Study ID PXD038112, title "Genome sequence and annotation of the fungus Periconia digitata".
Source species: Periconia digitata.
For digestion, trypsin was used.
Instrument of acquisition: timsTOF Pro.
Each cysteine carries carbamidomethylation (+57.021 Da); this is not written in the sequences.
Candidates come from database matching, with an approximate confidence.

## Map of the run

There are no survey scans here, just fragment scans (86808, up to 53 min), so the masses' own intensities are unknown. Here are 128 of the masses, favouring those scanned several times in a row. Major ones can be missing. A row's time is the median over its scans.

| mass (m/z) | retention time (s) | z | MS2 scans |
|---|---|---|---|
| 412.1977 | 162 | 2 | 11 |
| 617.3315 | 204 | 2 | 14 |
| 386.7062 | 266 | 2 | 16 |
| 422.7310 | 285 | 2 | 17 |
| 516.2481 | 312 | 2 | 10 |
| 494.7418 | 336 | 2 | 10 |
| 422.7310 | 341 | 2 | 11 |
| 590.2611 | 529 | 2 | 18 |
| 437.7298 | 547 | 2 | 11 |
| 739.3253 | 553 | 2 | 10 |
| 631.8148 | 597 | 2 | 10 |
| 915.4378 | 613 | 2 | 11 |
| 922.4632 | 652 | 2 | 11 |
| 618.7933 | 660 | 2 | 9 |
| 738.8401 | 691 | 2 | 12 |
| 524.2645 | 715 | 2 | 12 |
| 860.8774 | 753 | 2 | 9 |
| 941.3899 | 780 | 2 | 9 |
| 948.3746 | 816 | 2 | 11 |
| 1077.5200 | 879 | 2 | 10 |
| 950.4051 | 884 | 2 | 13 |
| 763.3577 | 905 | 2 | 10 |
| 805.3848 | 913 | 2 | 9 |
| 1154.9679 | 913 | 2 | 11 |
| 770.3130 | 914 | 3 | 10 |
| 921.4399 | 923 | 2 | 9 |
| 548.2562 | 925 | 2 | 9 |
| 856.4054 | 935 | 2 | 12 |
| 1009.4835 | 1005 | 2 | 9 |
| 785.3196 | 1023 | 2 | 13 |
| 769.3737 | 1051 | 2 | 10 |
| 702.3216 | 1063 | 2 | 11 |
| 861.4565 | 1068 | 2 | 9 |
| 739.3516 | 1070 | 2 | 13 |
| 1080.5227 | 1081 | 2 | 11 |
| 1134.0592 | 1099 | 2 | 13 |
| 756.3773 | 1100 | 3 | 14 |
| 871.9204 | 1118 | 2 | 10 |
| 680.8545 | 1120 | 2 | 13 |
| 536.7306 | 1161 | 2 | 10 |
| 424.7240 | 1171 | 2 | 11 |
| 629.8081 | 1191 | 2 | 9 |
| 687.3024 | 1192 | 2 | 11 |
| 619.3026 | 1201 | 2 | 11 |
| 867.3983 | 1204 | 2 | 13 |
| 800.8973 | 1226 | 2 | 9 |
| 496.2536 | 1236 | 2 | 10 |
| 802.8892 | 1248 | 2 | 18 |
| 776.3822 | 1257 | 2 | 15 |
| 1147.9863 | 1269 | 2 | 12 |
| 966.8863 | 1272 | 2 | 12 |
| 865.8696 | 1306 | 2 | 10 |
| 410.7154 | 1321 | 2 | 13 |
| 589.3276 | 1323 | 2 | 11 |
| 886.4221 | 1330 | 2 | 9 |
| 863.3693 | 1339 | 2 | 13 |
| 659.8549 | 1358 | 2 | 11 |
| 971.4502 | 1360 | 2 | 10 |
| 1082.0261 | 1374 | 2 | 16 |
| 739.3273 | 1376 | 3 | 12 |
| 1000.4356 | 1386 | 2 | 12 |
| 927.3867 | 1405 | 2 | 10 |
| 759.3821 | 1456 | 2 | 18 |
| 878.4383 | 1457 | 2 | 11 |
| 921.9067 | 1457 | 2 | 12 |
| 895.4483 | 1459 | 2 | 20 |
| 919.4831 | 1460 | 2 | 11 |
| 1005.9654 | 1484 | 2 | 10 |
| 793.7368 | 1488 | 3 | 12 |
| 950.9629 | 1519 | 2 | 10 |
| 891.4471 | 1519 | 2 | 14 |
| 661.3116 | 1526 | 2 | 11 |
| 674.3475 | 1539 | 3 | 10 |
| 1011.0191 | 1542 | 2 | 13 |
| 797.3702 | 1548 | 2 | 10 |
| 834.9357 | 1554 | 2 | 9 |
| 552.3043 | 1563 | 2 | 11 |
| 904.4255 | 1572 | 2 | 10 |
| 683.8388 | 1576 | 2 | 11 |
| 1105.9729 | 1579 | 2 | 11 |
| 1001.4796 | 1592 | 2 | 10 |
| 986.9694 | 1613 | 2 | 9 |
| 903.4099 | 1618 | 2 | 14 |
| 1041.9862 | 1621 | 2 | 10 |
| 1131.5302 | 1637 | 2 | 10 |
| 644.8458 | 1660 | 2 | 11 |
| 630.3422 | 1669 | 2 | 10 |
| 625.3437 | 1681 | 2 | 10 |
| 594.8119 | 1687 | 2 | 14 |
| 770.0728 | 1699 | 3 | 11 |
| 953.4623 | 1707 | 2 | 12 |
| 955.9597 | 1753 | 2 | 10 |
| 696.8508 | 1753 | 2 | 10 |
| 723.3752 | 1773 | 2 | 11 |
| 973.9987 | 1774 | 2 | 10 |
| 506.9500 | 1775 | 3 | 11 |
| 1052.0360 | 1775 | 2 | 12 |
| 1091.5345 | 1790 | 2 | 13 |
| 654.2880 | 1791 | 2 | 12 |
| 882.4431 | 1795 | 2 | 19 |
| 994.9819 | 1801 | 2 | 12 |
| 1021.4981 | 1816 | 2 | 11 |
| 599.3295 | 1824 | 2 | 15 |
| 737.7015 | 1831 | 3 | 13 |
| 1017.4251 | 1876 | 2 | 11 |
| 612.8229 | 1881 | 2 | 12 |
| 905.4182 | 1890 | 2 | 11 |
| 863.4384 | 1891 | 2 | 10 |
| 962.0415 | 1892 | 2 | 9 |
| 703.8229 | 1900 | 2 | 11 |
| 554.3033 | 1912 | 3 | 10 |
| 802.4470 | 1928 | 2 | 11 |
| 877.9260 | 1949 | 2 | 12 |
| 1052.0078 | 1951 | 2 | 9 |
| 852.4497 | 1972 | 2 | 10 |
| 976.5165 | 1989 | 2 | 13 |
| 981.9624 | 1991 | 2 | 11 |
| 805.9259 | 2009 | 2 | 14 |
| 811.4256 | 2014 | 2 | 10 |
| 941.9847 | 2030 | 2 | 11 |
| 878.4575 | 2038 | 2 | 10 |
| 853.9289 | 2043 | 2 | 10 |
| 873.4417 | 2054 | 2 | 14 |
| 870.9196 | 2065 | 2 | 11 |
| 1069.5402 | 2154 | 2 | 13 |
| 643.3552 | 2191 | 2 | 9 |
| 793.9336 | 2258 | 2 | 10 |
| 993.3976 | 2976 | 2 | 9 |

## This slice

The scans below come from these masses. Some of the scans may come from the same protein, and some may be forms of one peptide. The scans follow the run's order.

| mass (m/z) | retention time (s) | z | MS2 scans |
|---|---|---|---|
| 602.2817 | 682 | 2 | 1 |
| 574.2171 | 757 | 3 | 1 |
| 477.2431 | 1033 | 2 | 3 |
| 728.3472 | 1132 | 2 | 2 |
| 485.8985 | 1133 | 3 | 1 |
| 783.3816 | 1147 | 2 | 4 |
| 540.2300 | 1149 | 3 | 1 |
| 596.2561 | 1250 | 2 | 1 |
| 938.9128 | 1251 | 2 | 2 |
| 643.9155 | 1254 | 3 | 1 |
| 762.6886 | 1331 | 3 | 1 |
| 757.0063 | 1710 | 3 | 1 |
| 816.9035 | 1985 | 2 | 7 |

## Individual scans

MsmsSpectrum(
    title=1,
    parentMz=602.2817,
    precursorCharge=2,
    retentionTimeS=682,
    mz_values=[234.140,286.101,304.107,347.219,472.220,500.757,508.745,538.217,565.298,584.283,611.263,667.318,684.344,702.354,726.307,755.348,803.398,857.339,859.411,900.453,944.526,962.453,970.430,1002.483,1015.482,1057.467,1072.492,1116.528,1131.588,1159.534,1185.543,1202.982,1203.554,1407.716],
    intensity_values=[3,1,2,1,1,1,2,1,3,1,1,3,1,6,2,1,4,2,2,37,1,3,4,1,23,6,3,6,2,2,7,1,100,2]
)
Annotated peaks:
ion	m/z
y2	234.14
b3-H2O	286.10
b3	304.11
y5	565.30
internal-PTHSML	667.32
y6-H2O	684.34
y6	702.35
b7	726.31
y7	803.40
b8	857.34
y8	900.45
b9	970.43
y9	1015.48
b10	1057.47
y10	1116.53
prec	1203.55
Suggested sequence: STDPTHSMLSK
Confidence in the match: almost certain, 99%
From: Het-C-domain-containing protein (PDIGIT_LOCUS12639, A0A9W4UNZ0)

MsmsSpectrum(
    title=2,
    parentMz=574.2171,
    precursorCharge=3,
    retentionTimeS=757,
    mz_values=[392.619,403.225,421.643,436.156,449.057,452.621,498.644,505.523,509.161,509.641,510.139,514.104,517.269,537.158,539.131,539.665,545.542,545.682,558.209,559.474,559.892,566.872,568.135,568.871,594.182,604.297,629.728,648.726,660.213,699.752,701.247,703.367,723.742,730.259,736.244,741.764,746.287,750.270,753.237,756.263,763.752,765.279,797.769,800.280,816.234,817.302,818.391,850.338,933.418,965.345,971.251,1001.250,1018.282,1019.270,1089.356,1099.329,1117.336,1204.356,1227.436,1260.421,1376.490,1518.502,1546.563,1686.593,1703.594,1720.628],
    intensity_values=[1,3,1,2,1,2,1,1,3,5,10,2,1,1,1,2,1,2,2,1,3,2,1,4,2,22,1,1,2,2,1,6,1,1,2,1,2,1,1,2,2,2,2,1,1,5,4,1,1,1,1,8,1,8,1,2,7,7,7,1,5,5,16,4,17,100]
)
Annotated peaks:
ion	m/z
y4	403.23
y8(2+)	436.16
y5	517.27
y10-H2O(2+)	558.21
y6	604.30
y7	703.37
y14-NH3(2+)	765.28
y15(2+)	817.30
b8	850.34
b9-NH3	1001.25
b9	1018.28
b10-H2O	1099.33
b10	1117.34
b11	1204.36
y14	1546.56
prec	1720.63
Suggested sequence: SSGNNQFDDVSNQAGK + an iron(III) ion in place of three protons (+52.911 Da) (site open)
Confidence in the match: about even, 40%
Other contenders: anything else (about even, 60%)
From: Het-C-domain-containing protein (PDIGIT_LOCUS12639, A0A9W4UNZ0), if the peptide is right

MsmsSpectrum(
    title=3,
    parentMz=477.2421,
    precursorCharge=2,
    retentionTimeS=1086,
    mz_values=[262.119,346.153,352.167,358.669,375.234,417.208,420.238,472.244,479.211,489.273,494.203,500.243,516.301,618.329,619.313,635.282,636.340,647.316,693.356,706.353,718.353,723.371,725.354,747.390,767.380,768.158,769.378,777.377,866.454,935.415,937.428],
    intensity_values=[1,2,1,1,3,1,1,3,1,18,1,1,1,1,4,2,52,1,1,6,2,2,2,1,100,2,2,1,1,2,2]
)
Annotated peaks:
ion	m/z
y3	375.23
y4-NH3	472.24
y4	489.27
internal-MFNT	494.20
y5-H2O	618.33
y5-NH3	619.31
y5	636.34
y6	767.38
y7	866.45
Suggested sequence: SVMFNTVR
Confidence in the match: almost certain, 99%
From: Het-C-domain-containing protein (PDIGIT_LOCUS12639, A0A9W4UNZ0)

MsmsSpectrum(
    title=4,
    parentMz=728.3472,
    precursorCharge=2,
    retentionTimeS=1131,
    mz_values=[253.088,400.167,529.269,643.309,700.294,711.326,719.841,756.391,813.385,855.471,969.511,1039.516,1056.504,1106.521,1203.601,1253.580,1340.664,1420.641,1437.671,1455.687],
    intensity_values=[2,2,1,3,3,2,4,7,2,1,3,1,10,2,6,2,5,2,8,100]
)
Annotated peaks:
ion	m/z
b2	253.09
b3	400.17
y5	529.27
y6	643.31
b6	700.29
prec-NH3(2+)	719.84
y7	756.39
b7	813.39
y8	855.47
y9	969.51
y10-NH3	1039.52
y11	1203.60
y12	1340.66
prec	1455.69
Suggested sequence: DHFSNVLNEPAGR
Confidence in the match: almost certain, 99%
From: Het-C-domain-containing protein (PDIGIT_LOCUS12639, A0A9W4UNZ0)

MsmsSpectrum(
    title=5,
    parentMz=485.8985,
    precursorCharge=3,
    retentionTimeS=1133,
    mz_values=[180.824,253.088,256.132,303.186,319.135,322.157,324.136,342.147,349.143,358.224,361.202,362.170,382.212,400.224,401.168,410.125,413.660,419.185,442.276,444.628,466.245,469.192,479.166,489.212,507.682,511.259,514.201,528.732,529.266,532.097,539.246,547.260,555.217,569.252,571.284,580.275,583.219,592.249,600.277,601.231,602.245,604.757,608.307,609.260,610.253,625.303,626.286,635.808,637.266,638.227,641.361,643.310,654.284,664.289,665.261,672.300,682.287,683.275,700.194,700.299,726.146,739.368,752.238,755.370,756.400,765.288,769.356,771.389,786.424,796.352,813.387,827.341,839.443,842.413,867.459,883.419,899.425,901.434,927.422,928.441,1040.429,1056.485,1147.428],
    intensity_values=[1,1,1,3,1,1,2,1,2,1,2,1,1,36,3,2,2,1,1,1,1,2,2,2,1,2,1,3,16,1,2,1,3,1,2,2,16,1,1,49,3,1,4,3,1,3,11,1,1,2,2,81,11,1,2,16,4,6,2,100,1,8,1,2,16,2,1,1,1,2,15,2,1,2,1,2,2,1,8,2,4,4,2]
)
The same neutral mass as scan 4, in a different charge state and at about the same time. Recurring here: that scan's b2, b6, b7, y5, y6 and y7.
Annotated peaks:
ion	m/z
b2	253.09
y5-H2O(2+)	256.13
y6(2+)	322.16
b6-NH3(2+)	342.15
y4	400.22
b4-H2O	469.19
y5-H2O	511.26
b9(2+)	528.73
y5	529.27
b5-H2O	583.22
b5	601.23
y6-H2O	625.30
y6-NH3	626.29
y6	643.31
a6	672.30
b6-H2O	682.29
b6-NH3	683.28
b6	700.30
y7-NH3	739.37
y7	756.40
b7-NH3	796.35
b7	813.39
a8	899.43
b8	927.42
b9	1056.49
Suggested sequence: DHFSNVLNEPAGR
Confidence in the match: highly likely, 90%
From: Het-C-domain-containing protein (PDIGIT_LOCUS12639, A0A9W4UNZ0)

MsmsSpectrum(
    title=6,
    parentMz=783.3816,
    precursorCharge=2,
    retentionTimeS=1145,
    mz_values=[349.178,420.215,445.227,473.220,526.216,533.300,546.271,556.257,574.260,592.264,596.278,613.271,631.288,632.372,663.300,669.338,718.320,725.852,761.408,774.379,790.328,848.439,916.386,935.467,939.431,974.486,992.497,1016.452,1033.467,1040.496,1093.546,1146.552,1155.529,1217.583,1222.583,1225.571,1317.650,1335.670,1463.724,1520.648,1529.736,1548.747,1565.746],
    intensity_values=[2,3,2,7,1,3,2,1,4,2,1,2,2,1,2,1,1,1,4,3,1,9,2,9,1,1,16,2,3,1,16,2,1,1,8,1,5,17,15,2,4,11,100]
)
Annotated peaks:
ion	m/z
y3	349.18
y4	420.22
a4	445.23
b4	473.22
y5	533.30
a5	546.27
b5-H2O	556.26
b5	574.26
b6-H2O	613.27
b6	631.29
y6	632.37
b7	718.32
y7	761.41
prec-H2O(2+)	774.38
y8	848.44
b9-H2O	916.39
y9	935.47
y10-H2O	974.49
y10	992.50
b10	1033.47
y11	1093.55
b11	1146.55
b12	1217.58
y12	1222.58
y13-H2O	1317.65
y13	1335.67
prec	1565.75
Suggested sequence: TELETGSSEVIASSR
Confidence in the match: almost certain, 99%
From: Het-C-domain-containing protein (PDIGIT_LOCUS12639, A0A9W4UNZ0)
Further peaks fit a co-eluting peptide: DPGAANTYLASGDTGR/2 at m/z 783.35, with y6 592.26, y7 663.30, b8 790.33, y10 1040.50, y12 1225.57

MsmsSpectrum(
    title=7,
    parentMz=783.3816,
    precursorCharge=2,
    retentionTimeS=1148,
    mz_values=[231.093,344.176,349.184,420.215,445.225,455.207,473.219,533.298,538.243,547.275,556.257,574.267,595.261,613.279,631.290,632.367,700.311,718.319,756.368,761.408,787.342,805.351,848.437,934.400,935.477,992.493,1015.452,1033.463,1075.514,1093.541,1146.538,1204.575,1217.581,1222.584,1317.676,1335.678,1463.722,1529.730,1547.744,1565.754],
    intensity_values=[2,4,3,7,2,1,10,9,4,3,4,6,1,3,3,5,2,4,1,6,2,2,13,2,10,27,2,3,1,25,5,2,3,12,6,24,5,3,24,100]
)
The same precursor as scan 6 and at about the same time. Shared peaks include that scan's y6, y7, y8, y9, y10, y11, y12 and y13.
Annotated peaks:
ion	m/z
b2	231.09
b3	344.18
y3	349.18
y4	420.22
a4	445.23
b4-H2O	455.21
b4	473.22
y5	533.30
y11(2+)	547.28
b5-H2O	556.26
b5	574.27
b6-H2O	613.28
b6	631.29
y6	632.37
b7-H2O	700.31
b7	718.32
y7	761.41
b8-H2O	787.34
b8	805.35
y8	848.44
b9	934.40
y9	935.48
y10	992.49
b10-H2O	1015.45
b10	1033.46
y11-H2O	1075.51
y11	1093.54
b11	1146.54
y12-H2O	1204.58
b12	1217.58
y12	1222.58
y13-H2O	1317.68
y13	1335.68
prec	1565.75
Suggested sequence: TELETGSSEVIASSR
Confidence in the match: almost certain, 99%
From: Het-C-domain-containing protein (PDIGIT_LOCUS12639, A0A9W4UNZ0)

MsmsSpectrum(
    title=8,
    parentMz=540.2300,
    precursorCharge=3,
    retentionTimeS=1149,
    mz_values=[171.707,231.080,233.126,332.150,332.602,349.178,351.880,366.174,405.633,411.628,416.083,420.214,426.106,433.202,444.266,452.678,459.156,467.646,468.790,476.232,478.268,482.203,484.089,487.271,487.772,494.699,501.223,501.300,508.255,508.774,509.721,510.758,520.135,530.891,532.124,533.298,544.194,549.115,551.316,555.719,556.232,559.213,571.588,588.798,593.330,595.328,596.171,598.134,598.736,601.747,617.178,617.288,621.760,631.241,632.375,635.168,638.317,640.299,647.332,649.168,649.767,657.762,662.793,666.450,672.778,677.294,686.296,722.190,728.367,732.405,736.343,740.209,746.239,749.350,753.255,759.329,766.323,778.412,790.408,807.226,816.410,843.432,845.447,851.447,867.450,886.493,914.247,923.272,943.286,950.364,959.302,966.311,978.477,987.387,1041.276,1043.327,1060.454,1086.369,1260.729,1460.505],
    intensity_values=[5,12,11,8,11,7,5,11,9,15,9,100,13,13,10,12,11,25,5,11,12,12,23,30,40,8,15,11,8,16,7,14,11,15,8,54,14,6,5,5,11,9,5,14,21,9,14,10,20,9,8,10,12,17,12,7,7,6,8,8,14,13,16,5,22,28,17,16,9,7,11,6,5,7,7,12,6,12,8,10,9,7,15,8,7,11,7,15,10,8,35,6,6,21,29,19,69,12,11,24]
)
Annotated peaks:
ion	m/z
y3-NH3	332.15
y3	349.18
y4	420.21
y9(2+)	494.70
y5	533.30
y6	632.38
y13-NH3(2+)	686.30
y14(2+)	759.33
b10	1086.37
Suggested sequence: TELETGSSEVIASSR and an iron(III) ion in place of three protons (+52.911 Da), position not fixed by the fragments
Confidence in the match: about even, 40%
Other contenders: anything else (about even, 60%)
From: Het-C-domain-containing protein (PDIGIT_LOCUS12639, A0A9W4UNZ0), if the peptide is right

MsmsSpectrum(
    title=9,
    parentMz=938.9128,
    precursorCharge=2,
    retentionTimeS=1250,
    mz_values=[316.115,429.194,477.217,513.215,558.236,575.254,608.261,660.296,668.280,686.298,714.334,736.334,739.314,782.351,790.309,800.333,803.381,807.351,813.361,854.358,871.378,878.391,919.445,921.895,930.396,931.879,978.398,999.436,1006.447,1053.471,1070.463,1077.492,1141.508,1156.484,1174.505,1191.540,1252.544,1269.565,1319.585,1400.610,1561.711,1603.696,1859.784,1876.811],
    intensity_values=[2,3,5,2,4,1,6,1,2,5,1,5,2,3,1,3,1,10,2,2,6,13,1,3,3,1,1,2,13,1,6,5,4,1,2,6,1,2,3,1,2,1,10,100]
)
Annotated peaks:
ion	m/z
b3	316.12
b4	429.19
y4	477.22
b5	558.24
y5	608.26
y12(2+)	660.30
b6-H2O	668.28
b6	686.30
y6	736.33
b7	800.33
y7	807.35
b8-NH3	854.36
b8	871.38
y8	878.39
prec-NH3(2+)	930.40
b9	999.44
y9	1006.45
b10	1070.46
y10	1077.49
b11	1141.51
y11-NH3	1174.51
y11	1191.54
b12-NH3	1252.54
b12	1269.57
y12	1319.59
b13	1400.61
y14	1561.71
prec	1876.81
Suggested sequence: ADELEQNAQAAQMGNMR
Confidence in the match: almost certain, 99%
From: Het-C-domain-containing protein (PDIGIT_LOCUS12639, A0A9W4UNZ0)

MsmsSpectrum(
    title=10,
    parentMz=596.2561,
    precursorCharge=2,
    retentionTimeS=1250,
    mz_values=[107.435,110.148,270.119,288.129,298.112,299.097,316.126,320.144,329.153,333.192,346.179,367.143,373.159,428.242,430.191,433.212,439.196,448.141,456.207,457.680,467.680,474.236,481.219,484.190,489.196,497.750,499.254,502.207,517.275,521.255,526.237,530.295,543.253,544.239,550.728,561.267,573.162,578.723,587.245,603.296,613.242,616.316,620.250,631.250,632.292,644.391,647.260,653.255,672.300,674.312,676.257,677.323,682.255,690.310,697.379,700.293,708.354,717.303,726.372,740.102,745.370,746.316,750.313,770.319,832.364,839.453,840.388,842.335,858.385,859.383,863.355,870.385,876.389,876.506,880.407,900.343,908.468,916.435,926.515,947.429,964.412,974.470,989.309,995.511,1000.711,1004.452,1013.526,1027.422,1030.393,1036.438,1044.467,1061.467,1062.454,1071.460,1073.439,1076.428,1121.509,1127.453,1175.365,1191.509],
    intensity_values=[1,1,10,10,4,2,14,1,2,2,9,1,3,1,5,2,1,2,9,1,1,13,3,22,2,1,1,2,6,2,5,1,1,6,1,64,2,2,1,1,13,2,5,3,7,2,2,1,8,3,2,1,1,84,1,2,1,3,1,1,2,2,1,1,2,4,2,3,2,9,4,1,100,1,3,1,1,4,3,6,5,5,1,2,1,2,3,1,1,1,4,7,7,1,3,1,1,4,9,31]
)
Annotated peaks:
ion	m/z
a2	288.13
b2-H2O	298.11
b2	316.13
y4-NH3	329.15
y4	346.18
internal-WW	373.16
y8-NH3(2+)	430.19
y5	474.24
b3-H2O	484.19
b3	502.21
y6-H2O	543.25
y6-NH3	544.24
y6	561.27
prec-H2O(2+)	587.25
b4-H2O	613.24
b4	631.25
y7-H2O	672.30
y7	690.31
y8-H2O	858.39
y8	876.39
y9-H2O	1044.47
y9	1062.45
prec	1191.51
Suggested sequence: EWWESQGGGR
Confidence in the match: almost certain, 99%
From: Het-C-domain-containing protein (PDIGIT_LOCUS12639, A0A9W4UNZ0)

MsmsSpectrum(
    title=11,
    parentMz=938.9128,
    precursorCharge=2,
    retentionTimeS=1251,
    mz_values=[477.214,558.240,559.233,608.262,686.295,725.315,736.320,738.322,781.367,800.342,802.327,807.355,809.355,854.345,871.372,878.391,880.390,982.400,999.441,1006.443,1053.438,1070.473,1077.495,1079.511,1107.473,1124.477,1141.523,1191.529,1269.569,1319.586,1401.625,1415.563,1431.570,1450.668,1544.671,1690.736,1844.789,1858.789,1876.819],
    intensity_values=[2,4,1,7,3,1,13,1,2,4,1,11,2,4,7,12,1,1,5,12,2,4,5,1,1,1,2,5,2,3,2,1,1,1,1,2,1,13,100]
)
The same precursor as scan 9 and at about the same time. Recurring here: that scan's y5, y6, y7, y8, y9, y10, y11 and y12.
Annotated peaks:
ion	m/z
b5	558.24
y5	608.26
b6	686.30
y6	736.32
y14(2+)	781.37
b7	800.34
y7	807.36
b8-NH3	854.35
b8	871.37
y8	878.39
b9-NH3	982.40
b9	999.44
y9	1006.44
b10-NH3	1053.44
b10	1070.47
y10	1077.50
b11-NH3	1124.48
b11	1141.52
y11	1191.53
b12	1269.57
y12	1319.59
y14-NH3	1544.67
y15	1690.74
prec	1876.82
Suggested sequence: ADELEQNAQAAQMGNMR
Confidence in the match: almost certain, 99%
From: Het-C-domain-containing protein (PDIGIT_LOCUS12639, A0A9W4UNZ0)

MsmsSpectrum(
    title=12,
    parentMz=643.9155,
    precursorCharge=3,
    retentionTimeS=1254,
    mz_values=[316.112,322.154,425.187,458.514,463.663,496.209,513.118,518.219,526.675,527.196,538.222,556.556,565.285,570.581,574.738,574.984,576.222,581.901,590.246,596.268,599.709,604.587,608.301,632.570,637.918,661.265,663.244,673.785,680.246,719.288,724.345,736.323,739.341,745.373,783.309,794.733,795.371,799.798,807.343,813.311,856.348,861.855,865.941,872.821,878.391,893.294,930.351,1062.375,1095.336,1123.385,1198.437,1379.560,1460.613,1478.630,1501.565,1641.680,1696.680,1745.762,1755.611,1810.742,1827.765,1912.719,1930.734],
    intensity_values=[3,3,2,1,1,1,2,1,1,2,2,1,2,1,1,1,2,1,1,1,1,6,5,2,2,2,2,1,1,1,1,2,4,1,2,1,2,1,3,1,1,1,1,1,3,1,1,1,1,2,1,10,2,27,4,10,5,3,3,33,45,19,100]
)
Annotated peaks:
ion	m/z
b3	316.11
y11(2+)	596.27
prec-H2O(3+)	637.92
y6-NH3	719.29
y6	736.32
y7	807.34
y8	878.39
b10	1123.39
y13	1501.57
b16	1755.61
Suggested sequence: ADELEQNAQAAQMGNMR, carrying an iron(III) ion in place of three protons (+52.911 Da) at an undetermined site
Confidence in the match: about even, 40%
Other contenders: anything else (about even, 60%)
From: Het-C-domain-containing protein (PDIGIT_LOCUS12639, A0A9W4UNZ0), if the peptide is right

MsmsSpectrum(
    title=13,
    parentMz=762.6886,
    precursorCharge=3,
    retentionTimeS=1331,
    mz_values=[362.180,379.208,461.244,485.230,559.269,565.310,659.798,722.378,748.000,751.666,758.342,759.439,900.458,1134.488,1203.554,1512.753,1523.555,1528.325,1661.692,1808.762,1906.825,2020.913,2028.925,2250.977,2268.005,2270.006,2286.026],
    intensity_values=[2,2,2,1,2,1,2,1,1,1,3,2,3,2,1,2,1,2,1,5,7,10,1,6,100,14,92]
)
Annotated peaks:
ion	m/z
b3-NH3	362.18
b3	379.21
b4-NH3	461.24
b8(2+)	485.23
y5	565.31
y8	900.46
y11	1203.55
y15	1661.69
b16	1808.76
y18	2020.91
prec	2286.03
Suggested sequence: QHIVFNDDNSTDPTHSMLSK
Confidence in the match: highly likely, 90%
From: Het-C-domain-containing protein (PDIGIT_LOCUS12639, A0A9W4UNZ0)

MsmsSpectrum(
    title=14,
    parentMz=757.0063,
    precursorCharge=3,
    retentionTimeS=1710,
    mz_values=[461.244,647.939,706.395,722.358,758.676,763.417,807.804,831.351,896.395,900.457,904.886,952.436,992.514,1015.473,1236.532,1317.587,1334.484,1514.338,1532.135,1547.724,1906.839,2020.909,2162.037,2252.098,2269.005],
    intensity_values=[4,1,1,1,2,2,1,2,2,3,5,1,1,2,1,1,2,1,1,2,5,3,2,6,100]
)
Annotated peaks:
ion	m/z
b4	461.24
b6	722.36
y15(2+)	831.35
y8	900.46
y16(2+)	904.89
y9	1015.47
b11-H2O	1236.53
y12	1317.59
y18	2020.91
prec	2269.01
Suggested sequence: [Gln->pyro-Glu]-QHIVFNDDNSTDPTHSMLSK
Confidence in the match: highly likely, 90%
From: Het-C-domain-containing protein (PDIGIT_LOCUS12639, A0A9W4UNZ0)

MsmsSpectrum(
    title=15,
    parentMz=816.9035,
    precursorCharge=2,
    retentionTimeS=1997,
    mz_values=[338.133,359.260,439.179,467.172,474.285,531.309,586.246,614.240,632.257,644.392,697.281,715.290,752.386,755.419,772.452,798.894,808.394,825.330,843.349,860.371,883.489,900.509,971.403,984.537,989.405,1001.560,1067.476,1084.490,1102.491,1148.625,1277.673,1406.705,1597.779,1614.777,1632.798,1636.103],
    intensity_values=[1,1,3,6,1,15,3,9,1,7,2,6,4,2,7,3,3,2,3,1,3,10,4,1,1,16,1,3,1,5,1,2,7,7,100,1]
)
Annotated peaks:
ion	m/z
b3-H2O	338.13
y3	359.26
b4-H2O	467.17
y4	474.29
y5	531.31
b5-H2O	614.24
b5	632.26
y6	644.39
b6-H2O	715.29
y13(2+)	752.39
y7-NH3	755.42
y7	772.45
prec-NH3(2+)	808.39
b7-H2O	843.35
y8-NH3	883.49
y8	900.51
b8-H2O	971.40
y9-NH3	984.54
b8	989.41
y9	1001.56
b9-H2O	1084.49
b9	1102.49
y10	1148.63
y11	1277.67
y12	1406.71
prec	1632.80
Suggested sequence: EPEEFTQQIGDLVK
Confidence in the match: almost certain, 99%
From: Het-C-domain-containing protein (PDIGIT_LOCUS12639, A0A9W4UNZ0)

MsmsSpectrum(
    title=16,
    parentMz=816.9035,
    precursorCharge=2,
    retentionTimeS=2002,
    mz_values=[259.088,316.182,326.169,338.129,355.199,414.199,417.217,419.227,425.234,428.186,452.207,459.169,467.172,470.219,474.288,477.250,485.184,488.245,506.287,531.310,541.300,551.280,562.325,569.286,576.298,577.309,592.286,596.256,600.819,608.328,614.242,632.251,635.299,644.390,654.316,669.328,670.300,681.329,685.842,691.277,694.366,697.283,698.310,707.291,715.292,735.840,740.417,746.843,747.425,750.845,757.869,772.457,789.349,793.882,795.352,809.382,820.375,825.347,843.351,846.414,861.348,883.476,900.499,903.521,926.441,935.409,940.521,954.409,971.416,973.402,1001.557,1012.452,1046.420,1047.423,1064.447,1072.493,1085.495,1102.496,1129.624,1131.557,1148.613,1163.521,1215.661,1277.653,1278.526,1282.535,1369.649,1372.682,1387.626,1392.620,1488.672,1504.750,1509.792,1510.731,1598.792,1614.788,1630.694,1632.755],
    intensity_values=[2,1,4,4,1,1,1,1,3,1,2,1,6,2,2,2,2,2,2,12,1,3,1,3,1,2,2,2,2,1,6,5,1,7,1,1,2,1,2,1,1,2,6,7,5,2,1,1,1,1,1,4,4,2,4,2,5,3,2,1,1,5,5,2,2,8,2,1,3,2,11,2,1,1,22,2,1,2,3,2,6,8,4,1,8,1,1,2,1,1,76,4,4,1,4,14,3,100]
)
The same precursor as scan 15 and at about the same time. The peaks in common include scan 15's y4, y5, y6, y7, y8, y9, y10 and y11.
Annotated peaks:
ion	m/z
b3-H2O	338.13
b4-H2O	467.17
y4	474.29
b4	485.18
y5	531.31
b5-H2O	614.24
b5	632.25
y6	644.39
b6-H2O	715.29
y7	772.46
b7-H2O	843.35
b7	861.35
y8-NH3	883.48
y8	900.50
b8-H2O	971.42
y9	1001.56
b9	1102.50
y10	1148.61
y11	1277.65
b12	1387.63
Suggested sequence: EPEEFTQQIGDLVK
Confidence in the match: almost certain, 99%
From: Het-C-domain-containing protein (PDIGIT_LOCUS12639, A0A9W4UNZ0)

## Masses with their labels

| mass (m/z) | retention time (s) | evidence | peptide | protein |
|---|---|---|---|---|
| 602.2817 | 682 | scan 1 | STDPTHSMLSK | Het-C-domain-containing protein (A0A9W4UNZ0) |
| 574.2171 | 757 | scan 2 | SSGNNQFDDVSNQAGK with an iron(III) ion in place of three protons (+52.911 Da) (unlocalised) (only a guess) | Het-C-domain-containing protein (A0A9W4UNZ0), if the peptide is right |
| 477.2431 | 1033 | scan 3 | SVMFNTVR | Het-C-domain-containing protein (A0A9W4UNZ0) |
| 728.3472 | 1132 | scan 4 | DHFSNVLNEPAGR | Het-C-domain-containing protein (A0A9W4UNZ0) |
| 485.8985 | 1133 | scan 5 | DHFSNVLNEPAGR | Het-C-domain-containing protein (A0A9W4UNZ0) |
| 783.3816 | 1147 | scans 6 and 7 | TELETGSSEVIASSR | Het-C-domain-containing protein (A0A9W4UNZ0) |
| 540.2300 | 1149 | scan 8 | TELETGSSEVIASSR with an iron(III) ion in place of three protons (+52.911 Da) (unlocalised) (only a guess) | Het-C-domain-containing protein (A0A9W4UNZ0), if the peptide is right |
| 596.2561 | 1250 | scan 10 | EWWESQGGGR | Het-C-domain-containing protein (A0A9W4UNZ0) |
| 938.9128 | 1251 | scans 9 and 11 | ADELEQNAQAAQMGNMR | Het-C-domain-containing protein (A0A9W4UNZ0) |
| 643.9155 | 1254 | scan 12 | ADELEQNAQAAQMGNMR with an iron(III) ion in place of three protons (+52.911 Da) (unlocalised) (only a guess) | Het-C-domain-containing protein (A0A9W4UNZ0), if the peptide is right |
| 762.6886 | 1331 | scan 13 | QHIVFNDDNSTDPTHSMLSK | Het-C-domain-containing protein (A0A9W4UNZ0) |
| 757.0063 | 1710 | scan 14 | [Gln->pyro-Glu]-QHIVFNDDNSTDPTHSMLSK | Het-C-domain-containing protein (A0A9W4UNZ0) |
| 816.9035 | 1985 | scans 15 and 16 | EPEEFTQQIGDLVK | Het-C-domain-containing protein (A0A9W4UNZ0) |

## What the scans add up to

- Scans 1, 3, 4, 5, 6, 7, 9, 10, 11, 13, 14, 15 and 16: 8 peptides of Het-C-domain-containing protein (PDIGIT_LOCUS12639, A0A9W4UNZ0). These scans cover residues 337-353, 358-371, 429-443, 446-478 and 531-548 of its 980 residues. Scans 2, 8 and 12 may belong here too.